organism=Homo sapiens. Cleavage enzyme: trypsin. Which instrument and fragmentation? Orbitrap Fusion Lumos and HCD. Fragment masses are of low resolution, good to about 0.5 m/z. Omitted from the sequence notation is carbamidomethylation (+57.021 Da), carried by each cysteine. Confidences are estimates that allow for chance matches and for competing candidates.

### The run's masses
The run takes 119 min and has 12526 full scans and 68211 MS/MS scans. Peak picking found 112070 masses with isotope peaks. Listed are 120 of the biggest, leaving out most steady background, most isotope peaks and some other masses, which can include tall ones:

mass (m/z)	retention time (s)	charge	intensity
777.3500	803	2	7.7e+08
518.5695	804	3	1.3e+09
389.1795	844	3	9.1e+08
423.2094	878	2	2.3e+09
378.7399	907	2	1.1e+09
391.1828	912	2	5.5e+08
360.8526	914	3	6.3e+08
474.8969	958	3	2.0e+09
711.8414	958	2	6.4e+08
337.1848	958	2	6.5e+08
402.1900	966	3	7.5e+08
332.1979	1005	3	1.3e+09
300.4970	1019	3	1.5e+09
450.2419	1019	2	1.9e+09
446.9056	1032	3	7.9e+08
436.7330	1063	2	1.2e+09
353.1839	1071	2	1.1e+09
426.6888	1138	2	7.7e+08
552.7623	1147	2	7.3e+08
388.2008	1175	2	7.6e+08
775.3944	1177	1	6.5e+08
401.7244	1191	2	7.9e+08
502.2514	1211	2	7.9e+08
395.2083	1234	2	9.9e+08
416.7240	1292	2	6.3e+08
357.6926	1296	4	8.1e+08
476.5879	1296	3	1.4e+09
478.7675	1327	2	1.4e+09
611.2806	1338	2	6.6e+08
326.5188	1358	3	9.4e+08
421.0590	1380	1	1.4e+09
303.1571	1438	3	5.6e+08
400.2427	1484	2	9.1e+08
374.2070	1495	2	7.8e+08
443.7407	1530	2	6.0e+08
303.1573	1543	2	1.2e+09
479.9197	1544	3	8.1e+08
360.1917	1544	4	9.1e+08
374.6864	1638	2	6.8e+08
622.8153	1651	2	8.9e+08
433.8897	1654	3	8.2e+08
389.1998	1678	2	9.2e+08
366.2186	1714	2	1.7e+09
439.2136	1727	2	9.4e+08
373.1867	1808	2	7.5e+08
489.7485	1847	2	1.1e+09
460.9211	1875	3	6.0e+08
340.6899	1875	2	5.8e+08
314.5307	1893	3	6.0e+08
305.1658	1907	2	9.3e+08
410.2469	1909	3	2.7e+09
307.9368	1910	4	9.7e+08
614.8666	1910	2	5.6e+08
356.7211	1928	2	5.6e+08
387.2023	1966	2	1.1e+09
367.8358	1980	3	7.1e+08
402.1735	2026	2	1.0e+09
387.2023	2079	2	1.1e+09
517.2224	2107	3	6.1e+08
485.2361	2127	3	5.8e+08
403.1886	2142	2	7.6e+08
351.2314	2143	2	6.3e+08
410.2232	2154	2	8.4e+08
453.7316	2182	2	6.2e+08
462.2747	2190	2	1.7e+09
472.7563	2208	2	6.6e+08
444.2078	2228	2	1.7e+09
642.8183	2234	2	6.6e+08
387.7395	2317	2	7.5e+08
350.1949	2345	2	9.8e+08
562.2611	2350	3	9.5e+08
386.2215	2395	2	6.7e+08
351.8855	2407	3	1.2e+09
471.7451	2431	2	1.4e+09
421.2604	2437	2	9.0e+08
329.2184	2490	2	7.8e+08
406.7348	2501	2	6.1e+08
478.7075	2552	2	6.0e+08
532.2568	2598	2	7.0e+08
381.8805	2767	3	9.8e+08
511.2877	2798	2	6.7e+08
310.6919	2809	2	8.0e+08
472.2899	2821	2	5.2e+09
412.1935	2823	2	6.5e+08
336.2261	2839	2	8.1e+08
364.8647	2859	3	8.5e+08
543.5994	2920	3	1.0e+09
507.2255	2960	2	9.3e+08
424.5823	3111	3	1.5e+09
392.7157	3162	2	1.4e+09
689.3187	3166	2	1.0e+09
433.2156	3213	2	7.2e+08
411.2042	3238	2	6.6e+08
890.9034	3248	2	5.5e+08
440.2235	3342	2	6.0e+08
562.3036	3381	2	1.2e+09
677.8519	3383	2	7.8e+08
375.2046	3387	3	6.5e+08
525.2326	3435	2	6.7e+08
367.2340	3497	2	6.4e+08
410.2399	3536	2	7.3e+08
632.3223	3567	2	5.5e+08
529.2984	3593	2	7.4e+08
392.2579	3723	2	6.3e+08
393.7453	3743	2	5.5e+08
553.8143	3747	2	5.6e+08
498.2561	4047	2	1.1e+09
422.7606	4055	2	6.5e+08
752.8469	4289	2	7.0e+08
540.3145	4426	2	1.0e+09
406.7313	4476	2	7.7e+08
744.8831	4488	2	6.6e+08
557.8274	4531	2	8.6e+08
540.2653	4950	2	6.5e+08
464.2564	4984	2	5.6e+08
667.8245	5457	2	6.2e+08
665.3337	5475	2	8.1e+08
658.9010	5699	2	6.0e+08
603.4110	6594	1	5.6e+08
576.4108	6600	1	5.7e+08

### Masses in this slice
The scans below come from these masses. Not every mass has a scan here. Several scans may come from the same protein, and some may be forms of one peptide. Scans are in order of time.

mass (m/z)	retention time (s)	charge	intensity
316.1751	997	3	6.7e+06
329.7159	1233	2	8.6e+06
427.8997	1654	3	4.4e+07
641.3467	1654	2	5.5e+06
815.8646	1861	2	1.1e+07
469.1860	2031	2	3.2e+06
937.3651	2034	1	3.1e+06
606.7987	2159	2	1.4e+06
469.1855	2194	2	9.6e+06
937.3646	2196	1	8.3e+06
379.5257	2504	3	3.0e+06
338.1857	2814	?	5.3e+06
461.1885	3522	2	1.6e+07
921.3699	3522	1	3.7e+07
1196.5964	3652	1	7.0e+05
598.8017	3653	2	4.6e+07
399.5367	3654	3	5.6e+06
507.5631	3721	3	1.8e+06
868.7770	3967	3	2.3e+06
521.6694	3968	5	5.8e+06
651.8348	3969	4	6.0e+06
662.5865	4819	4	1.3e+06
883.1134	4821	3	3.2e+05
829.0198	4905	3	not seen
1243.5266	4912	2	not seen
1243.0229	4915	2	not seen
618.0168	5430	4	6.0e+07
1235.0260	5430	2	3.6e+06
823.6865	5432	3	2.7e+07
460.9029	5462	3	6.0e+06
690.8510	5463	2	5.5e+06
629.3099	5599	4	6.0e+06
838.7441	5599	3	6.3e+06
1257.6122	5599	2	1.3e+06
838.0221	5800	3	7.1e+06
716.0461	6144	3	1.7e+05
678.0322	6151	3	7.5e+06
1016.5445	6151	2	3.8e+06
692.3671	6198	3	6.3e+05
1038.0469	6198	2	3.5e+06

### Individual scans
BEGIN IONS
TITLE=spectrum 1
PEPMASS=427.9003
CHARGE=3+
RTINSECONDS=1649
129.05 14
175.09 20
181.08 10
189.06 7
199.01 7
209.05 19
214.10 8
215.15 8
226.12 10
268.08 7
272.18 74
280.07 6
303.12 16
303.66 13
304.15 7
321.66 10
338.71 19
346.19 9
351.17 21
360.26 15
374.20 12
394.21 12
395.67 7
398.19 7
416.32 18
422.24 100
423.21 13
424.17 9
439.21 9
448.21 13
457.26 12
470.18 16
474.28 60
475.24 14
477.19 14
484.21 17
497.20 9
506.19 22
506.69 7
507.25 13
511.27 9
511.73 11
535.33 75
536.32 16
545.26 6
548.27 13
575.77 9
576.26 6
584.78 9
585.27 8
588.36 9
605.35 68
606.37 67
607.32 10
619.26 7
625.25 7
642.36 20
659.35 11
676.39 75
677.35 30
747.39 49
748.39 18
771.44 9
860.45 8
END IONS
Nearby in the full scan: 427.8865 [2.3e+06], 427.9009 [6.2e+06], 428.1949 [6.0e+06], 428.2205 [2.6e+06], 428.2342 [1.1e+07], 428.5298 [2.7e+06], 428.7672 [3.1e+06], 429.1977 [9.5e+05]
Best match: HAAAALAAMNGRK
Match probability: 0.99
Other contenders: none
Peak identities:
  360.26 y3 +GRK
  474.28 y4 +N
  605.35 y5 +M
  676.39 y6 +A
  338.71 y6 2+
  747.39 y7 +A
  374.20 y7 2+
  860.45 y8 +L
  209.05 b2 +HA
  280.07 b3 +A
  351.17 b4 +A
  535.33 b6 +AL
  268.08 b6 2+
  303.66 b7 2+ +A
  395.67 b9-H2O 2+
  181.08 a2
  394.21 a5
  303.12 y2 or y5 2+
  588.36 b7-H2O or y5-NH3
  659.35 b8-H2O or y6-NH3
  475.24 y4 isotope
  536.32 b6 isotope
  748.39 y7 isotope

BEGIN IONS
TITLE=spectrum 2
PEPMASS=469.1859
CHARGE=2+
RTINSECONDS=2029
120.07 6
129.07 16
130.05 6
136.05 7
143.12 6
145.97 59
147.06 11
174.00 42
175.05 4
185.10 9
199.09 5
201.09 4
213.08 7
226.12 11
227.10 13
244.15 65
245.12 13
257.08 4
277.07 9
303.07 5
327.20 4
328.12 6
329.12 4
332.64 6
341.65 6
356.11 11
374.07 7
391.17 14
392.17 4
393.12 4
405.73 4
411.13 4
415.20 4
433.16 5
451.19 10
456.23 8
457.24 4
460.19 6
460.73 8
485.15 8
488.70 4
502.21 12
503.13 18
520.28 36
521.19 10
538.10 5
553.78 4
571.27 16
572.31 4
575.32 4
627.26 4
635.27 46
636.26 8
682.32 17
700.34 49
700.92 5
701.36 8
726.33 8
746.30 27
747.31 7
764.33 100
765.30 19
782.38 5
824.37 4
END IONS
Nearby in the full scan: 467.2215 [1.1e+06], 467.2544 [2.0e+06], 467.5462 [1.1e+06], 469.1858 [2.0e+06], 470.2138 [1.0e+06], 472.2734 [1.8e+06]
Best match: (+42.01)-MEDEM(+15.99)PK
Match probability: 0.99
Other contenders: none
Peak identities:
  147.06 y1 +K
  244.15 y2 +P
  391.17 y3 +M(+15.99)
  520.28 y4 +E
  635.27 y5 +D
  764.33 y6 +E
  174.00 b1 +(+42.01)-M
  303.07 b2 +E
  129.07 y1-H2O
  226.12 y2-H2O
  227.10 y2-NH3
  502.21 y4-H2O
  503.13 y4-NH3
  746.30 y6-H2O
  145.97 a1
  460.19 precursor-H2O 2+
  392.17 y3 isotope
  521.19 y4 isotope
  636.26 y5 isotope
  765.30 y6 isotope

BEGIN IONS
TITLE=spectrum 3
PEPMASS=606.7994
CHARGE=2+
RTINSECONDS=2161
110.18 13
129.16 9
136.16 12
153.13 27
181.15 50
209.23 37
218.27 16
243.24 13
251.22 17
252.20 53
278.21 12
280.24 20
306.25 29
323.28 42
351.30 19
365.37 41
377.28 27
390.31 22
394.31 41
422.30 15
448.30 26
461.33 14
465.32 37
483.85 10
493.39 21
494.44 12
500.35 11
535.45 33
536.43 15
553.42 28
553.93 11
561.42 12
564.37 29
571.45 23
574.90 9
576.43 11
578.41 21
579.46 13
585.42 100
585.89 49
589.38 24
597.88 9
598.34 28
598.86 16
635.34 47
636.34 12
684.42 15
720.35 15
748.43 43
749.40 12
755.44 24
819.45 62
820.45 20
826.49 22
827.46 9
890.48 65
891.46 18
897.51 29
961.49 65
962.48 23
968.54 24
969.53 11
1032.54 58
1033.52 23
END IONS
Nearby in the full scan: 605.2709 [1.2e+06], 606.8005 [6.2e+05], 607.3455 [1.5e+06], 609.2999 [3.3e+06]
Best match: (+43.01)-HAAAALAAM(+15.99)NGR
Match probability: 0.90
Other contenders: none
Peak identities:
  493.39 y4
  564.37 y5 +A
  635.34 y6 +A
  748.43 y7 +L
  819.45 y8 +A
  890.48 y9 +A
  961.49 y10 +A
  1032.54 y11 +A
  181.15 b1 +(+43.01)-H
  252.20 b2 +A
  323.28 b3 +A
  394.31 b4 +A
  465.32 b5 +A
  578.41 b6 +L
  720.35 b8 +AA
  153.13 a1
  597.88 precursor-H2O 2+
  110.18 imm(H)
  636.34 y6 isotope
  749.40 y7 isotope
  820.45 y8 isotope
  891.46 y9 isotope
  962.48 y10 isotope
  1033.52 y11 isotope

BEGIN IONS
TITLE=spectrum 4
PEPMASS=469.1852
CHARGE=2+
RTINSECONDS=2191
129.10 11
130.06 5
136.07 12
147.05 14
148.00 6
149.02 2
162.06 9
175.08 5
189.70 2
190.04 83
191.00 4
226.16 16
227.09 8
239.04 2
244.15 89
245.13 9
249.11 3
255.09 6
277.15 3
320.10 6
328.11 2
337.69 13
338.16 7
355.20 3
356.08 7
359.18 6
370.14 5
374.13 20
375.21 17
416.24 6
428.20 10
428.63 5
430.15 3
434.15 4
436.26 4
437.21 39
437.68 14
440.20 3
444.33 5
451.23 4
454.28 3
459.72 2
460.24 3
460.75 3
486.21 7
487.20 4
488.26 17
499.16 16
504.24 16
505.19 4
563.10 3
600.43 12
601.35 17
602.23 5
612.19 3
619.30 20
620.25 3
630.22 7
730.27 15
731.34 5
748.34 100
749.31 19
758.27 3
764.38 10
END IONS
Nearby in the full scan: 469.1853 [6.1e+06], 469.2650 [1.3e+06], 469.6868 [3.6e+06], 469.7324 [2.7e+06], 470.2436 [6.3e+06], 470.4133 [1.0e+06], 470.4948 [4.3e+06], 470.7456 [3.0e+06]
Best match: (+42.01)-M(+15.99)EDEMPK
Match probability: 0.99
Other contenders: none
Peak identities:
  147.05 y1 +K
  244.15 y2 +P
  375.21 y3 +M
  504.24 y4 +E
  619.30 y5 +D
  748.34 y6 +E
  190.04 b1 +(+42.01)-M(+15.99)
  434.15 b3 +ED
  563.10 b4 +E
  129.10 y1-H2O
  226.16 y2-H2O
  486.21 y4-H2O
  601.35 y5-H2O
  730.27 y6-H2O
  162.06 a1
  505.19 y4 isotope
  620.25 y5 isotope
  749.31 y6 isotope

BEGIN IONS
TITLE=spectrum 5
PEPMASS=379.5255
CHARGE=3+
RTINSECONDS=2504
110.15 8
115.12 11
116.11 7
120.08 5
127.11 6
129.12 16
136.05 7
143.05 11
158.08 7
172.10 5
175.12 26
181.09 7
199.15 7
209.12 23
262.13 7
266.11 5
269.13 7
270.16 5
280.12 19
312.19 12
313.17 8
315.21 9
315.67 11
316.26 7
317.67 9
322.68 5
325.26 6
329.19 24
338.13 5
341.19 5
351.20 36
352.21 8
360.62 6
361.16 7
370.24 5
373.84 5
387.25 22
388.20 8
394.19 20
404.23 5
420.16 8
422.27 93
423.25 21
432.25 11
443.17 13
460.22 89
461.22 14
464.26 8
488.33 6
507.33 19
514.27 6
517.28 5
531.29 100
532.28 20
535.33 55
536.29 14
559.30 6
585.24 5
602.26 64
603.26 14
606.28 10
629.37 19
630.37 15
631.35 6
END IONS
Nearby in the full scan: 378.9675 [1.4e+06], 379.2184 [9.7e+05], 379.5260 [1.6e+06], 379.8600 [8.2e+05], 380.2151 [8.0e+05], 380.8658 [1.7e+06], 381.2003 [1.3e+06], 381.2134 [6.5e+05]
Compared with scan 1, the neutral mass is about 145.12 Da lighter. Recurring here: scan 1's b2, b3, b4 and b6. Shifted by that mass: that scan's y4 to 329.19 (y3 here), y5 to 460.22 (y4 here), y6 to 531.29 (y5 here), y7 to 602.26 (y6 here).
Best match: HAAAALAAMN(-17.03)GR
Match probability: 0.70
Other contenders: none
Peak identities:
  175.12 y1 +R
  329.19 y3 +N(-17.03)G
  460.22 y4 +M
  531.29 y5 +A
  602.26 y6 +A
  209.12 b2 +HA
  280.12 b3 +A
  351.20 b4 +A
  422.27 b5 +A
  535.33 b6 +L
  606.28 b7 +A
  158.08 y1-NH3
  312.19 y3-NH3
  443.17 y4-NH3
  514.27 y5-NH3
  262.13 b3-H2O
  404.23 b5-H2O
  517.28 b6-H2O
  181.09 a2
  394.19 a5 or y8 2+
  352.21 b4 isotope
  423.25 b5 isotope
  461.22 y4 isotope
  532.28 y5 isotope
  536.29 b6 isotope
  603.26 y6 isotope

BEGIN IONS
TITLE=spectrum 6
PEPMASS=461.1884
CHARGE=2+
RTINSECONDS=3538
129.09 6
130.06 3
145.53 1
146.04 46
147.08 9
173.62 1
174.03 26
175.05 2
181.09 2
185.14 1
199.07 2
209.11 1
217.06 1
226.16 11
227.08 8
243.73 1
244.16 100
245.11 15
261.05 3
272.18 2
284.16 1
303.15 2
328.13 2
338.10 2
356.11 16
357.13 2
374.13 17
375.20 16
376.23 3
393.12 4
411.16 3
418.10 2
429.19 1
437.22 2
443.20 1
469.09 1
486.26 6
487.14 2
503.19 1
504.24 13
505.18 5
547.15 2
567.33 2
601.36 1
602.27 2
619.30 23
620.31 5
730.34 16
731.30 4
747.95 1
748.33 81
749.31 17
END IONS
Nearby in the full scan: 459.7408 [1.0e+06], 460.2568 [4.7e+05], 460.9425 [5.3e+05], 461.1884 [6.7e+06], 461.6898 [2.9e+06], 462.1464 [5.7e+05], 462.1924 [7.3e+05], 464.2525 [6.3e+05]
Relative to scan 4, the neutral mass is about 15.99 Da lighter. Recurring here: that scan's y1, y2, y3, y4, y5 and y6. Shifted by that mass: scan 4's b1 to 174.03, b3 to 418.10.
Best match: (+42.01)-MEDEMPK
Match probability: 0.99
Other contenders: none
Peak identities:
  147.08 y1 +K
  244.16 y2 +P
  375.20 y3 +M
  504.24 y4 +E
  619.30 y5 +D
  748.33 y6 +E
  174.03 b1 +(+42.01)-M
  418.10 b3 +ED
  129.09 y1-H2O
  226.16 y2-H2O
  486.26 y4-H2O
  602.27 y5-NH3
  730.34 y6-H2O
  146.04 a1
  376.23 y3 isotope
  505.18 y4 isotope
  620.31 y5 isotope
  749.31 y6 isotope

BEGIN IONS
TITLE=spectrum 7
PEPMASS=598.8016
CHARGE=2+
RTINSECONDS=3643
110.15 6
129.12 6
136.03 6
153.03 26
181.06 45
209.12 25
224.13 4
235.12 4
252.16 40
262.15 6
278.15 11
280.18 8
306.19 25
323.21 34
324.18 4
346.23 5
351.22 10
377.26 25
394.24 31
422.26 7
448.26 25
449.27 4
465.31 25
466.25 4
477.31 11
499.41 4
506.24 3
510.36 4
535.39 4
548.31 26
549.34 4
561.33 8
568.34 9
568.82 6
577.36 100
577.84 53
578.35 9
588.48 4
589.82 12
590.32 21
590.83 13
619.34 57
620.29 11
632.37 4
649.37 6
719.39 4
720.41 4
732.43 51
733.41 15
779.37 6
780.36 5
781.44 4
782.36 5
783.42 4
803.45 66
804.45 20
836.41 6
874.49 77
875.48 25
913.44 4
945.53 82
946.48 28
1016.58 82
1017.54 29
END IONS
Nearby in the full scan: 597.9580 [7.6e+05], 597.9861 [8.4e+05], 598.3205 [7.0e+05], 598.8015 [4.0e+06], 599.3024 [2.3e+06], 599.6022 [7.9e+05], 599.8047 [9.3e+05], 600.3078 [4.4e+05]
Compared with scan 3, the neutral mass is about 16.00 Da lighter. Recurring here: scan 3's b1, b2, b3, b4, b5, b6 and b8. Moved by the same mass: that scan's y4 to 477.31, y5 to 548.31, y6 to 619.34, y7 to 732.43, y8 to 803.45.
Best match: (+43.01)-HAAAALAAMNGR
Match probability: 0.85
Other contenders: none
Peak identities:
  346.23 y3 +NGR
  477.31 y4 +M
  548.31 y5 +A
  619.34 y6 +A
  732.43 y7 +L
  803.45 y8 +A
  874.49 y9 +A
  945.53 y10 +A
  1016.58 y11 +A
  181.06 b1 +(+43.01)-H
  252.16 b2 +A
  323.21 b3 +A
  394.24 b4 +A
  465.31 b5 +A
  578.35 b6 +L
  649.37 b7 +A
  720.41 b8 +A
  235.12 b2-NH3
  306.19 b3-NH3
  448.26 b5-NH3
  632.37 b7-NH3
  153.03 a1
  224.13 a2
  589.82 precursor-H2O 2+
  110.15 imm(H)
  449.27 b5-NH3 isotope
  466.25 b5 isotope
  549.34 y5 isotope
  620.29 y6 isotope
  733.41 y7 isotope
  804.45 y8 isotope
  875.48 y9 isotope
  946.48 y10 isotope
  1017.54 y11 isotope

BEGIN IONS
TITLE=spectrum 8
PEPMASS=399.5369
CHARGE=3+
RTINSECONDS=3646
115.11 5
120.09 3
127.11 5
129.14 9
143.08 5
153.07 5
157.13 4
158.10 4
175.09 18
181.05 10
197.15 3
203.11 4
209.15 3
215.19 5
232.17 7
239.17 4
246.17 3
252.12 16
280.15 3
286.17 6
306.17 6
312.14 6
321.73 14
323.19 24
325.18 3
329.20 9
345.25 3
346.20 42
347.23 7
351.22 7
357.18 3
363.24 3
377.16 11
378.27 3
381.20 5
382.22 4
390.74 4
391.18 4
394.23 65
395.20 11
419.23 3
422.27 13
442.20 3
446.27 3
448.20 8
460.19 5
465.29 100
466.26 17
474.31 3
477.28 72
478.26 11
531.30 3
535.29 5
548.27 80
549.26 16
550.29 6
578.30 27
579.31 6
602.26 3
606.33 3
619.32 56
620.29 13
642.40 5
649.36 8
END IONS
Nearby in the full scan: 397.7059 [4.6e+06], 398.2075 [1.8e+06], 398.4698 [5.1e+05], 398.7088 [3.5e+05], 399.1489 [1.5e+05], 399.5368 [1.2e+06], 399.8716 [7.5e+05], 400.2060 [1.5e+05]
The same neutral mass as scan 7, at another charge and at about the same time. Shared peaks include scan 7's b4, b5, b6, b7, y3, y4, y5 and y6.
Best match: (+43.01)-HAAAALAAMNGR
Match probability: 0.85
Other contenders: none
Peak identities:
  175.09 y1 +R
  232.17 y2 +G
  346.20 y3 +N
  477.28 y4 +M
  548.27 y5 +A
  619.32 y6 +A
  181.05 b1 +(+43.01)-H
  252.12 b2 +A
  323.19 b3 +A
  394.23 b4 +A
  465.29 b5 +A
  578.30 b6 +L
  649.36 b7 +A
  325.18 b7 2+
  157.13 y1-H2O
  329.20 y3-NH3
  460.19 y4-NH3
  531.30 y5-NH3
  153.07 a1
  395.20 b4 isotope
  466.26 b5 isotope
  478.26 y4 isotope
  549.26 y5 isotope
  579.31 b6 isotope
  620.29 y6 isotope

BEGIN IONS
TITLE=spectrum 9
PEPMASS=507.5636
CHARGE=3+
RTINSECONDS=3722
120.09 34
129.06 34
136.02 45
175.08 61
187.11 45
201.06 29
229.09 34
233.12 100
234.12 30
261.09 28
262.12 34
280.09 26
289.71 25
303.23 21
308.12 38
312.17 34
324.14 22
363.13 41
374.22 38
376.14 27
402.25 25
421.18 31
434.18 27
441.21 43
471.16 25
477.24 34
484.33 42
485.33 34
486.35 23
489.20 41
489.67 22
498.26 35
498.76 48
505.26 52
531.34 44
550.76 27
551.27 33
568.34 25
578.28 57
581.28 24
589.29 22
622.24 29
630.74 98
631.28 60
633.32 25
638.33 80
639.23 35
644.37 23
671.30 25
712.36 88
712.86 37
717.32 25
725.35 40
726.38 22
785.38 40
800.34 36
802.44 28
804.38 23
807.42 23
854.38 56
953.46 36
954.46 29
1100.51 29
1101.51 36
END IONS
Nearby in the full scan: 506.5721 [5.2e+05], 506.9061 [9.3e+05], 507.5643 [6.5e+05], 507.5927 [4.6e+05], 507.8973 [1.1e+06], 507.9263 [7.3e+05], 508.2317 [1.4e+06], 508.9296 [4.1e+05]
Best match: PYCFVEFHEHR
Match probability: 0.99
Other contenders: none
Peak identities:
  175.08 y1 +R
  312.17 y2 +H
  441.21 y3 +E
  578.28 y4 +H
  289.71 y4 2+
  725.35 y5 +F
  363.13 y5 2+
  854.38 y6 +E
  953.46 y7 +V
  477.24 y7 2+
  1100.51 y8 +F
  551.27 y8 2+
  630.74 y9 2+ +C
  712.36 y10 2+ +Y
  261.09 b2 +PY
  421.18 b3 +C
  568.34 b4 +F
  233.12 a2
  622.24 y9-NH3 2+ or y9-H2O 2+
  120.09 imm(F)
  136.02 imm(Y)
  726.38 y5 isotope

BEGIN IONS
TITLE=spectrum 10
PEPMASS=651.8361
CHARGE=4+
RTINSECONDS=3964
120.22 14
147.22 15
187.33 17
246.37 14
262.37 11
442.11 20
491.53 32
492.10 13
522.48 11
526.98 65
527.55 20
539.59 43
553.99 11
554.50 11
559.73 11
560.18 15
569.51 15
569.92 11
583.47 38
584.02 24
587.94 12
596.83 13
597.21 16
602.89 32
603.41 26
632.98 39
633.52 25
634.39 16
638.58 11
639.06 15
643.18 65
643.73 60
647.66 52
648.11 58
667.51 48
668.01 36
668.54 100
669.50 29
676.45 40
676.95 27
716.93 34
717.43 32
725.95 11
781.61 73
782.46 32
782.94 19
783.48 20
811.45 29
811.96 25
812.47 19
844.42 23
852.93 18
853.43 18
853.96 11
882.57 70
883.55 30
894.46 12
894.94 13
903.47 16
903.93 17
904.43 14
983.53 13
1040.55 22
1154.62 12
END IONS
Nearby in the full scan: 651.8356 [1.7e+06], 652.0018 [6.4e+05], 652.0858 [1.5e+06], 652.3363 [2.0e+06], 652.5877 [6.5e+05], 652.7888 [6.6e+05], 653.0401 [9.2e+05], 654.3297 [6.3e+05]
Best match: FNSHESAAHAIVSVNGTTIEGHVVK
Match probability: 0.99
Other contenders: none
Peak identities:
  147.22 y1 +K
  246.37 y2 +V
  539.59 y5 +GHV
  668.54 y6 +E
  781.61 y7 +I
  882.57 y8 +T
  983.53 y9 +T
  1040.55 y10 +G
  1154.62 y11 +N
  587.94 y17 3+
  262.37 b2 +FN
  844.42 b8
  491.53 b9 2+ +H
  526.98 b10 2+ +A
  583.47 b11 2+ +I
  632.98 b12 2+ +V
  676.45 b13 2+ +S
  725.95 b14 2+ +V
  782.94 b15 2+ +N
  811.45 b16 2+ +G
  667.51 b13-H2O 2+
  716.93 b14-H2O 2+
  522.48 y5-NH3 or b15 3+
  647.66 precursor-H2O 4+
  120.22 imm(F)
  669.50 y6 isotope
  782.46 y7 isotope
  883.55 y8 isotope

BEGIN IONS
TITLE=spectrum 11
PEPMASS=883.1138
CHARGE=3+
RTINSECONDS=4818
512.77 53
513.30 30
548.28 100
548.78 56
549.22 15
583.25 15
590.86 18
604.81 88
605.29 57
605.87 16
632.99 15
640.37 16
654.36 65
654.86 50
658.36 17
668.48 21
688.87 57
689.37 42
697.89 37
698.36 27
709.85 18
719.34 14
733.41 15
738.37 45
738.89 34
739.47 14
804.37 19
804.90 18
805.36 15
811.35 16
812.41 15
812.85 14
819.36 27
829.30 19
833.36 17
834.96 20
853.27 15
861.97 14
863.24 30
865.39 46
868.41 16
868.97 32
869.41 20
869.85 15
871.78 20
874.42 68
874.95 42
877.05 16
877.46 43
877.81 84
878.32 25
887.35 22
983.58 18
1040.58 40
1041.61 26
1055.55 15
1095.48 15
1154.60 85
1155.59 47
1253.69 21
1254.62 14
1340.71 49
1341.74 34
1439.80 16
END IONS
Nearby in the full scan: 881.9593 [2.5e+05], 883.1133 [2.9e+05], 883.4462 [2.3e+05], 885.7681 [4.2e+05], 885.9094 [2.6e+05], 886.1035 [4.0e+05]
Best match: (+43.01)-FNSHESAAHAIVSVNGTTIEGHVVK
Match probability: 0.35
Other contenders: none
Peak identities:
  668.48 y6
  983.58 y9 +TTI
  1040.58 y10 +G
  1154.60 y11 +N
  1253.69 y12 +V
  1340.71 y13 +S
  1439.80 y14 +V
  812.85 y16 2+ +AI
  658.36 b5
  887.35 b8 +SAA
  512.77 b9 2+ +H
  1095.48 b10 +A
  548.28 b10 2+
  604.81 b11 2+ +I
  654.36 b12 2+ +V
  697.89 b13 2+ +S
  804.37 b15 2+ +VN
  833.36 b16 2+ +G
  869.41 b8-H2O
  877.46 precursor-H2O 3+
  1041.61 y10 isotope
  1155.59 y11 isotope
  1254.62 y12 isotope
  1341.74 y13 isotope

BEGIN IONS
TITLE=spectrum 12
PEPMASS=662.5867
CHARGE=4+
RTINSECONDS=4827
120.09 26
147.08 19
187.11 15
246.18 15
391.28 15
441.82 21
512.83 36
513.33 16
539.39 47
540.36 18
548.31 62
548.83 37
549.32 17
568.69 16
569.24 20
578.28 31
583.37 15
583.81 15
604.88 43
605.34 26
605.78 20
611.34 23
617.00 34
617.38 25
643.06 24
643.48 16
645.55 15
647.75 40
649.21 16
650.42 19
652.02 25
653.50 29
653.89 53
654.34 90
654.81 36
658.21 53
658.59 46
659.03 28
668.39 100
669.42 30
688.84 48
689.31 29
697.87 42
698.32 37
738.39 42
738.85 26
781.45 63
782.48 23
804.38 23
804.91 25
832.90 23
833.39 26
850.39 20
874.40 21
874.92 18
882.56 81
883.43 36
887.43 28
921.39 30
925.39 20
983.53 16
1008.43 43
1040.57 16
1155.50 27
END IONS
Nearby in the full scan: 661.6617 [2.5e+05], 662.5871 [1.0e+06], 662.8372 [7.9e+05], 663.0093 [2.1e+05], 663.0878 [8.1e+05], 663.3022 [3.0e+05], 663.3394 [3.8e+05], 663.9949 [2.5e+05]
Relative to scan 10, the neutral mass is about 43.00 Da heavier. Recurring here: that scan's y1, y2, y5, y6, y7, y8, y9 and y10. Moved by the same mass, divided by the ion's charge: scan 10's b8 to 887.43, b9 2+ to 512.83, b10 2+ to 548.31, b11 2+ to 604.88, b12 2+ to 654.34.
Best match: (+43.01)-FNSHESAAHAIVSVNGTTIEGHVVK
Match probability: 0.80
Other contenders: none
Peak identities:
  147.08 y1 +K
  246.18 y2 +V
  539.39 y5 +GHV
  668.39 y6 +E
  781.45 y7 +I
  391.28 y7 2+
  882.56 y8 +T
  983.53 y9 +T
  1040.57 y10 +G
  887.43 b8
  512.83 b9 2+ +H
  548.31 b10 2+ +A
  604.88 b11 2+ +I
  654.34 b12 2+ +V
  697.87 b13 2+ +S
  804.38 b15 2+ +VN
  833.39 b16 2+ +G
  650.42 y6-H2O
  645.55 b12-H2O 2+
  688.84 b13-H2O 2+
  738.39 b14-H2O 2+
  874.40 b17-H2O 2+
  441.82 y8 2+ or y13-H2O 3+
  120.09 imm(F)
  540.36 y5 isotope
  669.42 y6 isotope
  782.48 y7 isotope

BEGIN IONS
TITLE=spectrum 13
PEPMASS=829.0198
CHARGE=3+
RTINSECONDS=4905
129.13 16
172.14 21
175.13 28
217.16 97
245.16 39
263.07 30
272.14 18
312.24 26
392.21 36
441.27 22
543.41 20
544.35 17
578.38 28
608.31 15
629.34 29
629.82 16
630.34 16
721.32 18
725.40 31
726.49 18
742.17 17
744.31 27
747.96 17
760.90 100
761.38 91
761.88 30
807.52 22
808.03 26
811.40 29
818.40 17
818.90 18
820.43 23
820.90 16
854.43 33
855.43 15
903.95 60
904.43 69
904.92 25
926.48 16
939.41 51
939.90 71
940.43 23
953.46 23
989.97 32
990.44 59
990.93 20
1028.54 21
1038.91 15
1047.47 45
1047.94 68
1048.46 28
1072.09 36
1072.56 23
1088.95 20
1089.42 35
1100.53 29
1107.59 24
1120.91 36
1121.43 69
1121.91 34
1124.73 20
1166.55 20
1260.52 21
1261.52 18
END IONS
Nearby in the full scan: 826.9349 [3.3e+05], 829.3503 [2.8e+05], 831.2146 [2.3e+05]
Against scan 9, this peptide measures about 964.37 Da heavier. The peaks in common include scan 9's y1, y2, y3, y4, y5, y6, y7 and y8.
Best match: MIM(+15.99)DTAGNDPYCFVEFHEHR
Match probability: 0.99
Other contenders: none
Peak identities:
  175.13 y1 +R
  312.24 y2 +H
  441.27 y3 +E
  578.38 y4 +H
  725.40 y5 +F
  854.43 y6 +E
  953.46 y7 +V
  1100.53 y8 +F
  1260.52 y9 +C
  760.90 y11 2+ +PY
  818.40 y12 2+ +D
  903.95 y14 2+ +GN
  939.90 y15 2+ +A
  989.97 y16 2+ +T
  1047.94 y17 2+ +D
  1121.43 y18 2+ +M(+15.99)
  747.96 y18 3+
  245.16 b2 +MI
  392.21 b3 +M(+15.99)
  608.31 b5 +DT
  807.52 b14-H2O 2+
  217.16 a2
  726.49 y5 isotope
  855.43 y6 isotope
  1261.52 y9 isotope

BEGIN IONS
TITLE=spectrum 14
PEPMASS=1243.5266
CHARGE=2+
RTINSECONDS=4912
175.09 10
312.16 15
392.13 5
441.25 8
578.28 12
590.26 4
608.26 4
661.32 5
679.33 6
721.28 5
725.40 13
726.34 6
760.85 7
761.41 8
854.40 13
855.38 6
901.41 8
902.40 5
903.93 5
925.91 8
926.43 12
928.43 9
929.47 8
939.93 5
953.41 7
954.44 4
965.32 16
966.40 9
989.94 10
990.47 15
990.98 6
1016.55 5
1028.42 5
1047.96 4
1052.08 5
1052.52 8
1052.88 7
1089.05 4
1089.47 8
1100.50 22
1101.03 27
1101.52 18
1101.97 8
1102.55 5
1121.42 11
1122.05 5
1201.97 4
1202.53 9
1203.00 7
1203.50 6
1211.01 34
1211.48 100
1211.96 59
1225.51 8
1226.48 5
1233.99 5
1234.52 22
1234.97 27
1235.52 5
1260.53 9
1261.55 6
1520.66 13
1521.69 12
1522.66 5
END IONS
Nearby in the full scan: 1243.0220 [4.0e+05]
Best match: MIM(+15.99)DTAGNDPYCFVEFHEHR isolated at M+1
Match probability: 0.75
Other contenders: M(+15.99)IMDTAGNDPYCFVEFHEHR isolated at M+1 [0.20]
The doubt is over which residue is modified.
Peak identities (top candidate):
  175.09 y1 +R
  312.16 y2 +H
  441.25 y3 +E
  578.28 y4 +H
  725.40 y5 +F
  854.40 y6 +E
  953.41 y7 +V
  1100.50 y8 +F
  1260.53 y9 +C
  1520.66 y11 +PY
  760.85 y11 2+
  903.93 y14 2+ +GND
  989.94 y16 2+ +TA
  1121.42 y18 2+ +M(+15.99)D
  392.13 b3 +MIM(+15.99)
  608.26 b5 +DT
  679.33 b6 +A
  965.32 b9 +GND
  1225.51 b11 +PY
  590.26 b5-H2O
  661.32 b6-H2O
  1233.99 precursor-H2O 2+
  1234.97 precursor-NH3 2+
  726.34 y5 isotope
  855.38 y6 isotope
  954.44 y7 isotope
  966.40 b9 isotope
  1226.48 b11 isotope
  1261.55 y9 isotope
  1521.69 y11 isotope

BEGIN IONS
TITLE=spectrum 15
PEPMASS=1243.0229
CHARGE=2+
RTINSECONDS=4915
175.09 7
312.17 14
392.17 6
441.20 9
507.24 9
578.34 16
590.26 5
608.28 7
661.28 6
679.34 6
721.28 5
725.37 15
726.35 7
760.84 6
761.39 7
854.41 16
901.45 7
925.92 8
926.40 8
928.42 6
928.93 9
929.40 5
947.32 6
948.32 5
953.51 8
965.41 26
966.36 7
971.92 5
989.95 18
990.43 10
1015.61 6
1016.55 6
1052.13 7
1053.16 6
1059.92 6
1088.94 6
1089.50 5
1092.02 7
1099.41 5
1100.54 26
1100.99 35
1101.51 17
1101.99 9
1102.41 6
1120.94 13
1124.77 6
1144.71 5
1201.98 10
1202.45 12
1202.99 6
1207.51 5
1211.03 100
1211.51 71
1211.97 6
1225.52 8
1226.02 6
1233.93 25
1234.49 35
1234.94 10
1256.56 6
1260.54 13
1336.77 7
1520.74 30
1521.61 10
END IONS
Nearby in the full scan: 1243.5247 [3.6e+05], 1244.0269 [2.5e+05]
The same neutral mass as scan 13, in a different charge state and at about the same time. The peaks in common include scan 13's y5, y6, y7, y8, y9, y11 2+, y16 2+ and y18 2+.
Best match: MIM(+15.99)DTAGNDPYCFVEFHEHR
Match probability: 0.95
Other contenders: M(+15.99)IMDTAGNDPYCFVEFHEHR [0.05]
The doubt is over which residue is modified.
Peak identities (top candidate):
  175.09 y1 +R
  312.17 y2 +H
  441.20 y3 +E
  578.34 y4 +H
  725.37 y5 +F
  854.41 y6 +E
  953.51 y7 +V
  1100.54 y8 +F
  1260.54 y9 +C
  1520.74 y11 +PY
  760.84 y11 2+
  989.95 y16 2+
  1120.94 y18 2+ +M(+15.99)D
  392.17 b3 +MIM(+15.99)
  507.24 b4 +D
  608.28 b5 +T
  679.34 b6 +A
  965.41 b9 +GND
  1225.52 b11 +PY
  590.26 b5-H2O
  661.28 b6-H2O
  947.32 b9-H2O
  1207.51 b11-H2O
  1234.49 precursor-H2O 2+
  726.35 y5 isotope
  966.36 b9 isotope
  1521.61 y11 isotope

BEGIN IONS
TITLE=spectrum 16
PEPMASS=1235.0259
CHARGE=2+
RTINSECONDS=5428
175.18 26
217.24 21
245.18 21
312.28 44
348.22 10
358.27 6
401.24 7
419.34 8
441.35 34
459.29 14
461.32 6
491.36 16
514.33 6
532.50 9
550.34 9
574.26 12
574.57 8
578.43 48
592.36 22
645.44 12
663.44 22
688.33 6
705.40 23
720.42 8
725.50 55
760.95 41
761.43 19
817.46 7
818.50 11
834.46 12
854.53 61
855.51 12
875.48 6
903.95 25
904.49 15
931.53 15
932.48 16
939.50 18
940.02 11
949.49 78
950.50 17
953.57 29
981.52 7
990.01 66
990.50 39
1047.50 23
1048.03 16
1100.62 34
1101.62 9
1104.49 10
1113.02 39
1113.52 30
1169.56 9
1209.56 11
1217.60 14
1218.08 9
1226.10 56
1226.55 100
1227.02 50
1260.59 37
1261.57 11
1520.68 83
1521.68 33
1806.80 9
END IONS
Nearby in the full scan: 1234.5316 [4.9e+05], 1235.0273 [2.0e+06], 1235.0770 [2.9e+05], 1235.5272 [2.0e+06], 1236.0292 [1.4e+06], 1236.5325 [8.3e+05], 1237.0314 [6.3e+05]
Compared with scan 15, the neutral mass is about 15.99 Da lighter. Shared peaks include scan 15's y5, y6, y7, y8, y9, y11, y11 2+ and y16 2+. Moved by the same mass: scan 15's b4 to 491.36, b5 to 592.36, b6 to 663.44, b9 to 949.49, b11 to 1209.56.
Best match: MIMDTAGNDPYCFVEFHEHR
Match probability: 0.99
Other contenders: none
Peak identities:
  175.18 y1 +R
  312.28 y2 +H
  441.35 y3 +E
  578.43 y4 +H
  725.50 y5 +F
  854.53 y6 +E
  953.57 y7 +V
  1100.62 y8 +F
  1260.59 y9 +C
  1520.68 y11 +PY
  760.95 y11 2+
  818.50 y12 2+ +D
  875.48 y13 2+ +N
  1806.80 y14 +G
  903.95 y14 2+
  939.50 y15 2+ +A
  990.01 y16 2+ +T
  1047.50 y17 2+ +D
  1113.02 y18 2+ +M
  1169.56 y19 2+ +I
  245.18 b2 +MI
  491.36 b4 +MD
  592.36 b5 +T
  663.44 b6 +A
  720.42 b7 +G
  834.46 b8 +N
  949.49 b9 +D
  1209.56 b11 +PY
  358.27 b3-H2O
  574.26 b5-H2O
  645.44 b6-H2O
  817.46 b8-NH3
  931.53 b9-H2O
  932.48 b9-NH3
  217.24 a2
  348.22 a3
  1226.10 precursor-H2O 2+
  855.51 y6 isotope
  950.50 b9 isotope
  1101.62 y8 isotope
  1261.57 y9 isotope
  1521.68 y11 isotope

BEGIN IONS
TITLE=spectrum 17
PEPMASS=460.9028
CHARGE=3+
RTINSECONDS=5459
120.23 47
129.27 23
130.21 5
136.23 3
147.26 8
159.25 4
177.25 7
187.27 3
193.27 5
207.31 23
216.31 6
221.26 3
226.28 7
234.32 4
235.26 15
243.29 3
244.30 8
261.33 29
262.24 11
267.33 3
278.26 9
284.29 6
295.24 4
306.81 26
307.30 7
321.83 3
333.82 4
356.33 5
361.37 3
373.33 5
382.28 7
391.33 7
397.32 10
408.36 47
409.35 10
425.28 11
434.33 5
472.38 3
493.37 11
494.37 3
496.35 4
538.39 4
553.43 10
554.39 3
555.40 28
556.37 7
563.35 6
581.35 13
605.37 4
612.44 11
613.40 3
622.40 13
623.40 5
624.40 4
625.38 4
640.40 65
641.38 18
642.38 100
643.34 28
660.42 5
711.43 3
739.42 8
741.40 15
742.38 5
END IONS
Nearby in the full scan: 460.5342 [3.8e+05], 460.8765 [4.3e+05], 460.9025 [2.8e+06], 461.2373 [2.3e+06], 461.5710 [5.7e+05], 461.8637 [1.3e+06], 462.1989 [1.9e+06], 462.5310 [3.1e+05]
Best match: SKGYGFVSFFNK
Match probability: 0.99
Other contenders: none
Peak identities:
  147.26 y1 +K
  261.33 y2 +N
  408.36 y3 +F
  555.40 y4 +F
  278.26 y4 2+
  642.38 y5 +S
  741.40 y6 +V
  216.31 b2 +SK
  493.37 b5 +GYG
  640.40 b6 +F
  739.42 b7 +V
  129.27 y1-H2O
  243.29 y2-H2O
  391.33 y3-NH3
  538.39 y4-NH3
  622.40 b6-H2O
  120.23 imm(F)
  136.23 imm(Y)
  409.35 y3 isotope
  494.37 b5 isotope
  556.37 y4 isotope
  641.38 b6 isotope
  643.34 y5 isotope
  742.38 y6 isotope

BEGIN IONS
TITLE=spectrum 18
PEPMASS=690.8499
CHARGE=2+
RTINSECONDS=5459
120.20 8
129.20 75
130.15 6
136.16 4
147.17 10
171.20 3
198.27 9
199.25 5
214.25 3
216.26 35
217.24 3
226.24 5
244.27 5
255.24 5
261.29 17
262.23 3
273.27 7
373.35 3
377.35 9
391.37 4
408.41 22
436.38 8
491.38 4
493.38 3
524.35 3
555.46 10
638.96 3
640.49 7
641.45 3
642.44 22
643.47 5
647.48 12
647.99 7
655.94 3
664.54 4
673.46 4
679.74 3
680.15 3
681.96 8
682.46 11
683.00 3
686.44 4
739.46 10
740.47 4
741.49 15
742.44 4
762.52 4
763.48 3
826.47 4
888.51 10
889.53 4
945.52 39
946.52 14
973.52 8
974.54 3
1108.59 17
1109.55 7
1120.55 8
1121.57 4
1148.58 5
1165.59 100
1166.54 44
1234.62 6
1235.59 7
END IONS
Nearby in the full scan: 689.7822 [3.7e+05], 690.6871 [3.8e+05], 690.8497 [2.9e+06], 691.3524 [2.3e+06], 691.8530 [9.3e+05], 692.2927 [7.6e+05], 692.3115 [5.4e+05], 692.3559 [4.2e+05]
Same neutral mass as scan 17, at another charge and at about the same time. The peaks in common include scan 17's b6, b7, y1, y2, y3, y4, y5 and y6.
Best match: SKGYGFVSFFNK
Match probability: 0.99
Other contenders: none
Peak identities:
  147.17 y1 +K
  261.29 y2 +N
  408.41 y3 +F
  555.46 y4 +F
  642.44 y5 +S
  741.49 y6 +V
  888.51 y7 +F
  945.52 y8 +G
  1108.59 y9 +Y
  1165.59 y10 +G
  647.48 y11 2+ +K
  216.26 b2 +SK
  273.27 b3 +G
  436.38 b4 +Y
  493.38 b5 +G
  640.49 b6 +F
  739.46 b7 +V
  826.47 b8 +S
  973.52 b9 +F
  1120.55 b10 +F
  1234.62 b11 +N
  129.20 y1-H2O
  244.27 y2-NH3
  391.37 y3-NH3
  1148.58 y10-NH3
  198.27 b2-H2O
  255.24 b3-H2O
  681.96 precursor-H2O 2+
  120.20 imm(F)
  136.16 imm(Y)
  641.45 b6 isotope
  643.47 y5 isotope
  740.47 b7 isotope
  742.44 y6 isotope
  889.53 y7 isotope
  946.52 y8 isotope
  974.54 b9 isotope
  1109.55 y9 isotope
  1121.57 b10 isotope
  1166.54 y10 isotope

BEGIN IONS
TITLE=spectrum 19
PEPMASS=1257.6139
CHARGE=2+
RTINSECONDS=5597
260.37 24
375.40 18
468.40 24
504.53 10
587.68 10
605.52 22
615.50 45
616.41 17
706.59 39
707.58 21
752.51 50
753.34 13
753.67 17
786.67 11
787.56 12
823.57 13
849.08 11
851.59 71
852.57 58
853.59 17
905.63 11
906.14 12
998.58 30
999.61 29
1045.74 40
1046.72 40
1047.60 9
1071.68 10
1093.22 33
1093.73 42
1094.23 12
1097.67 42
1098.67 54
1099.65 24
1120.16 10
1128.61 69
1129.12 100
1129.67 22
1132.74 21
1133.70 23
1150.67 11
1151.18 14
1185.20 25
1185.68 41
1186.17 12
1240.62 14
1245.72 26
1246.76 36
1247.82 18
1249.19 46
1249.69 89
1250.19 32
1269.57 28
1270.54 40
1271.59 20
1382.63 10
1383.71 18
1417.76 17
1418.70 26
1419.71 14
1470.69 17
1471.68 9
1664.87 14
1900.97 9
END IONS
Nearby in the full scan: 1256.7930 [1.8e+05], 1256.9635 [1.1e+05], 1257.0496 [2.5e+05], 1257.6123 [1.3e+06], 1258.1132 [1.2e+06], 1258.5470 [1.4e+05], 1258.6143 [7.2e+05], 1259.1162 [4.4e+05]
Best match: SQDHFHVFVGDLSPEITTEDIK
Match probability: 0.99
Other contenders: none
Peak identities:
  260.37 y2 +IK
  375.40 y3 +D
  504.53 y4 +E
  605.52 y5 +T
  706.59 y6 +T
  1045.74 y9 +PEI
  1132.74 y10 +S
  1245.72 y11 +L
  1417.76 y13 +GD
  468.40 b4
  615.50 b5 +F
  752.51 b6 +H
  851.59 b7 +V
  998.58 b8 +F
  1097.67 b9 +V
  823.57 a7
  616.41 b5 isotope
  707.58 y6 isotope
  753.34 b6 isotope

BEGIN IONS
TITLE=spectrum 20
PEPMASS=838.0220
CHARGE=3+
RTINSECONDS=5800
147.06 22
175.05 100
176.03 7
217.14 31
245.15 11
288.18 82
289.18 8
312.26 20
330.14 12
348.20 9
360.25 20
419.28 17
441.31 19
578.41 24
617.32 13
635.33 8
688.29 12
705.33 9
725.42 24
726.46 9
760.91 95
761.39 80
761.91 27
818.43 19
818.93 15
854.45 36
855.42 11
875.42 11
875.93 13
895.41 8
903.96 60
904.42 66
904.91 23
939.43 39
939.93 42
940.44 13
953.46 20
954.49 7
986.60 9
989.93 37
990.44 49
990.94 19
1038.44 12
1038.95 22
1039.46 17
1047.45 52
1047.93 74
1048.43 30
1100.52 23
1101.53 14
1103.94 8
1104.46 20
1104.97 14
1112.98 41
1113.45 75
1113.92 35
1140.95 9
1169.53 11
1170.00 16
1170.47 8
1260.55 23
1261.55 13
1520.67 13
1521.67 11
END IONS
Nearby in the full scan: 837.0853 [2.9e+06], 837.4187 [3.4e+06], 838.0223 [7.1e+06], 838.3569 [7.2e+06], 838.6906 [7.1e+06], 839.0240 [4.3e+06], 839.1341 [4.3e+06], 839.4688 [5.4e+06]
Relative to scan 16, this peptide measures about 43.01 Da heavier. Shared peaks include that scan's y11 2+, y12 2+, y13 2+, y14 2+, y15 2+, y16 2+, y17 2+ and y18 2+. Moved by the same mass: that scan's b2 to 288.18, b5 to 635.33.
Best match: (+43.01)-MIMDTAGNDPYCFVEFHEHR
Match probability: 0.70
Other contenders: none
Peak identities:
  312.26 y2 +HR
  441.31 y3 +E
  578.41 y4 +H
  725.42 y5 +F
  854.45 y6 +E
  953.46 y7 +V
  1100.52 y8 +F
  1260.55 y9 +C
  1520.67 y11 +PY
  760.91 y11 2+
  818.43 y12 2+ +D
  875.42 y13 2+ +N
  903.96 y14 2+ +G
  939.43 y15 2+ +A
  989.93 y16 2+ +T
  1047.93 y17 2+ +D
  1113.45 y18 2+ +M
  288.18 b2 +(+43.01)-MI
  419.28 b3 +M
  635.33 b5 +DT
  1038.44 y17-H2O 2+
  1103.94 y18-H2O 2+
  617.32 b5-H2O
  688.29 b6-H2O
  147.06 a1
  175.05 b1 or y1
  1169.53 y19 2+ or b19 2+
  726.46 y5 isotope
  855.42 y6 isotope
  954.49 y7 isotope
  1101.53 y8 isotope
  1261.55 y9 isotope
  1521.67 y11 isotope

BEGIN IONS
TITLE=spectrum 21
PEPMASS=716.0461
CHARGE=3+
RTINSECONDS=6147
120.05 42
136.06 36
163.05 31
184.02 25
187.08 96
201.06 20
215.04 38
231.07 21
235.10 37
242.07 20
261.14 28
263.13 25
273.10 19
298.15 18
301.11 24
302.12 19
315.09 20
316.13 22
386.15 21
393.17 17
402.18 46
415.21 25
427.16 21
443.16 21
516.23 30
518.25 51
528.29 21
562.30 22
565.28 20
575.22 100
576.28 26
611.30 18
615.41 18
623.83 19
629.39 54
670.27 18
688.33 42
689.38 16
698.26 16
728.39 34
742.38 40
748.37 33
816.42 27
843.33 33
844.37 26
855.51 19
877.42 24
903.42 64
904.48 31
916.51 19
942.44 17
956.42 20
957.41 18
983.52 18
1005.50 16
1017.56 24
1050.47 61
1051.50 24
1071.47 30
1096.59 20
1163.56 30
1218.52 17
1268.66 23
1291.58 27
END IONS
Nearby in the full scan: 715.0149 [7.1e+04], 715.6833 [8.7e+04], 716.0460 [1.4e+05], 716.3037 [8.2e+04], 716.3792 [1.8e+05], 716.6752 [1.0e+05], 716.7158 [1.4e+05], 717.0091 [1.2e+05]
Best match: DVTEALILQLFSQIGPCKN
Match probability: 0.99
Other contenders: none
Peak identities:
  261.14 y2 +KN
  518.25 y4 +PC
  575.22 y5 +G
  688.33 y6 +I
  816.42 y7 +Q
  903.42 y8 +S
  1050.47 y9 +F
  1163.56 y10 +L
  1291.58 y11 +Q
  215.04 b2 +DV
  316.13 b3 +T
  516.23 b5 +EA
  629.39 b6 +L
  742.38 b7 +I
  855.51 b8 +L
  983.52 b9 +Q
  1096.59 b10 +L
  670.27 y6-H2O
  298.15 b3-H2O
  427.16 b4-H2O
  611.30 b6-H2O
  187.08 a2
  120.05 imm(F)
  576.28 y5 isotope
  689.38 y6 isotope
  904.48 y8 isotope
  1051.50 y9 isotope

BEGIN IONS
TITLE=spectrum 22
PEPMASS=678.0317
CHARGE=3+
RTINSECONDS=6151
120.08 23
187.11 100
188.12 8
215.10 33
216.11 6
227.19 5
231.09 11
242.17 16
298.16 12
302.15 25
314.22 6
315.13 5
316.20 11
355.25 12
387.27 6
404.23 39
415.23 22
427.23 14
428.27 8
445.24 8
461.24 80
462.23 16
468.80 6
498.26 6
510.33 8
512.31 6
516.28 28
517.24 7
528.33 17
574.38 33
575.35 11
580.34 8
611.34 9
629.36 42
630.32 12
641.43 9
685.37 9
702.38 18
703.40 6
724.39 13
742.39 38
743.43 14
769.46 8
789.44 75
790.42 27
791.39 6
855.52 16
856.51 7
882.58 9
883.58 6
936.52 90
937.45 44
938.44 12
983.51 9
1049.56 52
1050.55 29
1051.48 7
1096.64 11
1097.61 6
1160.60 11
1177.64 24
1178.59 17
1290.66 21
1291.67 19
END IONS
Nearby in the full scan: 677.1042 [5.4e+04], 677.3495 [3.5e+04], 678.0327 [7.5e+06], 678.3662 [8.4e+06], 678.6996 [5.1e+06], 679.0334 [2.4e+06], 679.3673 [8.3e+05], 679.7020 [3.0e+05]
Against scan 21, the neutral mass is about 114.04 Da lighter. The peaks in common include scan 21's b2, b3, b5, b6, b7, b8, b9 and b10. Moved by the same mass: scan 21's y4 to 404.23 (y3 here), y5 to 461.24 (y4 here), y6 to 574.38 (y5 here), y7 to 702.38 (y6 here), y8 to 789.44 (y7 here).
Best match: DVTEALILQLFSQIGPCK
Match probability: 0.99
Other contenders: none
Peak identities:
  404.23 y3 +PCK
  461.24 y4 +G
  231.09 y4 2+
  574.38 y5 +I
  702.38 y6 +Q
  789.44 y7 +S
  936.52 y8 +F
  468.80 y8 2+
  1049.56 y9 +L
  1177.64 y10 +Q
  1290.66 y11 +L
  215.10 b2 +DV
  316.20 b3 +T
  445.24 b4 +E
  516.28 b5 +A
  629.36 b6 +L
  742.39 b7 +I
  855.52 b8 +L
  983.51 b9 +Q
  1096.64 b10 +L
  387.27 y3-NH3
  685.37 y6-NH3
  1160.60 y10-NH3
  580.34 y10-H2O 2+
  298.16 b3-H2O
  427.23 b4-H2O
  498.26 b5-H2O
  611.34 b6-H2O
  724.39 b7-H2O
  187.11 a2
  120.08 imm(F)
  462.23 y4 isotope
  517.24 b5 isotope
  575.35 y5 isotope
  630.32 b6 isotope
  703.40 y6 isotope
  743.43 b7 isotope
  790.42 y7 isotope
  856.51 b8 isotope
  937.45 y8 isotope
  1050.55 y9 isotope
  1097.61 b10 isotope
  1178.59 y10 isotope
  1291.67 y11 isotope

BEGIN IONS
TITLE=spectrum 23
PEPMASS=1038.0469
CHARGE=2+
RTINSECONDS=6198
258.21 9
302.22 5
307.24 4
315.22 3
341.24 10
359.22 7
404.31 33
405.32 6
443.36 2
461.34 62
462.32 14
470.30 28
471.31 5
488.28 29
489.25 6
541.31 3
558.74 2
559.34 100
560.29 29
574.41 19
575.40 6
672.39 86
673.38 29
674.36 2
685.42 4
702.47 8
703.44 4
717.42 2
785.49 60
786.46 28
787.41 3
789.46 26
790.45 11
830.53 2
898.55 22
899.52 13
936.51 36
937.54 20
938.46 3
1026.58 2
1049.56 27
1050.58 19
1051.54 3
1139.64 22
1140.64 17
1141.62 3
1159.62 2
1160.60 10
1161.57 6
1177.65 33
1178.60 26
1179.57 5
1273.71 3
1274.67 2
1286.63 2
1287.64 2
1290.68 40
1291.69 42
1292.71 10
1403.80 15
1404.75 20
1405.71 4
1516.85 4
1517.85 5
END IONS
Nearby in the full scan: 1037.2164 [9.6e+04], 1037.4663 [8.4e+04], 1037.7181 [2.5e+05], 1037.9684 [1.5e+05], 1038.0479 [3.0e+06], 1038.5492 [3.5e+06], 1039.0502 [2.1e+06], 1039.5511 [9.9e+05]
Against scan 22, this peptide measures about 43.01 Da heavier. Shared peaks include that scan's y4, y5, y6, y7, y8, y9, y10 and y11. Moved by the same mass: that scan's b2 to 258.21, b3 to 359.22, b4 to 488.28, b5 to 559.34, b6 to 672.39.
Best match: (+43.01)-DVTEALILQLFSQIGPCK
Match probability: 0.90
Other contenders: none
Peak identities:
  307.24 y2 +CK
  404.31 y3 +P
  461.34 y4 +G
  574.41 y5 +I
  702.47 y6 +Q
  789.46 y7 +S
  936.51 y8 +F
  1049.56 y9 +L
  1177.65 y10 +Q
  1290.68 y11 +L
  1403.80 y12 +I
  1516.85 y13 +L
  258.21 b2 +(+43.01)-DV
  359.22 b3 +T
  488.28 b4 +E
  559.34 b5 +A
  672.39 b6 +L
  785.49 b7 +I
  898.55 b8 +L
  1026.58 b9 +Q
  1139.64 b10 +L
  1286.63 b11 +F
  443.36 y4-H2O
  685.42 y6-NH3
  1159.62 y10-H2O
  1160.60 y10-NH3
  1273.71 y11-NH3
  341.24 b3-H2O
  470.30 b4-H2O
  541.31 b5-H2O
  405.32 y3 isotope
  462.32 y4 isotope
  471.31 b4-H2O isotope
  489.25 b4 isotope
  560.29 b5 isotope
  575.40 y5 isotope
  673.38 b6 isotope
  703.44 y6 isotope
  786.46 b7 isotope
  790.45 y7 isotope
  899.52 b8 isotope
  937.54 y8 isotope
  1050.58 y9 isotope
  1140.64 b10 isotope
  1161.57 y10-NH3 isotope
  1178.60 y10 isotope
  1274.67 y11-NH3 isotope
  1287.64 b11 isotope
  1517.85 y13 isotope

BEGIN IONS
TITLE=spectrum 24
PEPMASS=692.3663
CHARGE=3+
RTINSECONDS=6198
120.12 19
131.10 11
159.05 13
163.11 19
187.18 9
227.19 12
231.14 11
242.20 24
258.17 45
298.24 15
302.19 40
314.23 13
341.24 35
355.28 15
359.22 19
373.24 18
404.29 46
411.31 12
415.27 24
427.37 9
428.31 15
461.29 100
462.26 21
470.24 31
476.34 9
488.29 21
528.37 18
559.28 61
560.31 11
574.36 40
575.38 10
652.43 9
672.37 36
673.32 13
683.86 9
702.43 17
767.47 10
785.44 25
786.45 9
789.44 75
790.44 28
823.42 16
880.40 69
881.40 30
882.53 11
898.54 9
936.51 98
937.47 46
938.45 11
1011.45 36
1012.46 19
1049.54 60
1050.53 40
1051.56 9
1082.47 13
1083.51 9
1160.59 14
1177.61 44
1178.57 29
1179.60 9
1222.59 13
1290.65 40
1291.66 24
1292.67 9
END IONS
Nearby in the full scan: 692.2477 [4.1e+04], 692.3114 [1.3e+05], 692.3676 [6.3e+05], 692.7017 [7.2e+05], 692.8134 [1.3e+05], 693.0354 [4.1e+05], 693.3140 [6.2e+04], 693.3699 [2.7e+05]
Same neutral mass as scan 23, at another charge and at about the same time. Recurring here: that scan's y4, y5, y6, y7, y8, y9, y10 and y11.
Best match: (+43.01)-DVTEALILQLFSQIGPCK
Match probability: 0.85
Other contenders: none
Peak identities:
  404.29 y3 +PCK
  461.29 y4 +G
  231.14 y4 2+
  574.36 y5 +I
  702.43 y6 +Q
  789.44 y7 +S
  936.51 y8 +F
  1049.54 y9 +L
  1177.61 y10 +Q
  1290.65 y11 +L
  159.05 b1 +(+43.01)-D
  258.17 b2 +V
  359.22 b3 +T
  488.29 b4 +E
  559.28 b5 +A
  672.37 b6 +L
  785.44 b7 +I
  898.54 b8 +L
  1160.59 y10-NH3
  341.24 b3-H2O
  470.24 b4-H2O
  767.47 b7-H2O
  131.10 a1
  120.12 imm(F)
  462.26 y4 isotope
  560.31 b5 isotope
  575.38 y5 isotope
  673.32 b6 isotope
  786.45 b7 isotope
  790.44 y7 isotope
  937.47 y8 isotope
  1050.53 y9 isotope
  1178.57 y10 isotope
  1291.66 y11 isotope

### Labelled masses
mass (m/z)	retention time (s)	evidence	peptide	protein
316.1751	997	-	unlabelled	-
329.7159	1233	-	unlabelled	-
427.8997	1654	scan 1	HAAAALAAMNGRK	TIA1
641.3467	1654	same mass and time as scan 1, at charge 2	HAAAALAAMNGRK	TIA1
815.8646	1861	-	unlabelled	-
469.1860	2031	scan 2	(+42.01)-MEDEM(+15.99)PK	TIA1
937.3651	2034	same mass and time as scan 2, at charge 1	(+42.01)-MEDEM(+15.99)PK	TIA1
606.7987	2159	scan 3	(+43.01)-HAAAALAAM(+15.99)NGR	TIA1
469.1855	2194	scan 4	(+42.01)-M(+15.99)EDEMPK	TIA1
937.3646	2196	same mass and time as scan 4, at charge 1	(+42.01)-M(+15.99)EDEMPK	TIA1
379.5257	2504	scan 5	HAAAALAAMN(-17.03)GR (uncertain)	TIA1, if the peptide is right
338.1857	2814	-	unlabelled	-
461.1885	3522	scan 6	(+42.01)-MEDEMPK	TIA1
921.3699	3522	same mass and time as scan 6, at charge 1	(+42.01)-MEDEMPK	TIA1
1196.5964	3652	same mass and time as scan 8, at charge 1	(+43.01)-HAAAALAAMNGR	TIA1
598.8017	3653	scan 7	(+43.01)-HAAAALAAMNGR	TIA1
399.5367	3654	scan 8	(+43.01)-HAAAALAAMNGR	TIA1
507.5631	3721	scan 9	PYCFVEFHEHR	TIA1
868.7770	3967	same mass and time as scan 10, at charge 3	FNSHESAAHAIVSVNGTTIEGHVVK	TIA1
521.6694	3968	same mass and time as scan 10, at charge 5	FNSHESAAHAIVSVNGTTIEGHVVK	TIA1
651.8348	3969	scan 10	FNSHESAAHAIVSVNGTTIEGHVVK	TIA1
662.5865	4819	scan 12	(+43.01)-FNSHESAAHAIVSVNGTTIEGHVVK (uncertain)	TIA1, if the peptide is right
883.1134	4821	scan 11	(+43.01)-FNSHESAAHAIVSVNGTTIEGHVVK (only a guess)	TIA1, if the peptide is right
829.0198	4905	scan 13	MIM(+15.99)DTAGNDPYCFVEFHEHR	TIA1
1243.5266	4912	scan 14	MIM(+15.99)DTAGNDPYCFVEFHEHR isolated at M+1 (site uncertain)	TIA1
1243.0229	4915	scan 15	MIM(+15.99)DTAGNDPYCFVEFHEHR (site uncertain)	TIA1
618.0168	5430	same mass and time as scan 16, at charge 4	MIMDTAGNDPYCFVEFHEHR	TIA1
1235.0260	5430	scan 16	MIMDTAGNDPYCFVEFHEHR	TIA1
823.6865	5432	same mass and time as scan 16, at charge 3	MIMDTAGNDPYCFVEFHEHR	TIA1
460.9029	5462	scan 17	SKGYGFVSFFNK	TIA1
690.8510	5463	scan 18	SKGYGFVSFFNK	TIA1
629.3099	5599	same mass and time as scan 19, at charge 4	SQDHFHVFVGDLSPEITTEDIK	TIA1
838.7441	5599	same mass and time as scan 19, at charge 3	SQDHFHVFVGDLSPEITTEDIK	TIA1
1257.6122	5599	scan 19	SQDHFHVFVGDLSPEITTEDIK	TIA1
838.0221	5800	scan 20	(+43.01)-MIMDTAGNDPYCFVEFHEHR (uncertain)	TIA1, if the peptide is right
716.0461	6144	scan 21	DVTEALILQLFSQIGPCKN	TIA1
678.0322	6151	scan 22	DVTEALILQLFSQIGPCK	TIA1
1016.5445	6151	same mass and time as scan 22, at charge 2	DVTEALILQLFSQIGPCK	TIA1
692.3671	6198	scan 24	(+43.01)-DVTEALILQLFSQIGPCK	TIA1
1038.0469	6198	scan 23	(+43.01)-DVTEALILQLFSQIGPCK	TIA1

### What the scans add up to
- Scans 1, 2, 3, 4, 6, 7, 8, 9, 10, 13, 14, 15, 16, 17, 18, 19, 21, 22, 23 and 24: 10 peptides of Cytotoxic granule associated RNA binding protein TIA1 (TIA1, P31483). These scans cover residues 1-7, 17-35, 38-70, 102-123, 146-157 and 256-280 of its 386 residues. Scans 5, 11, 12 and 20 may belong here too.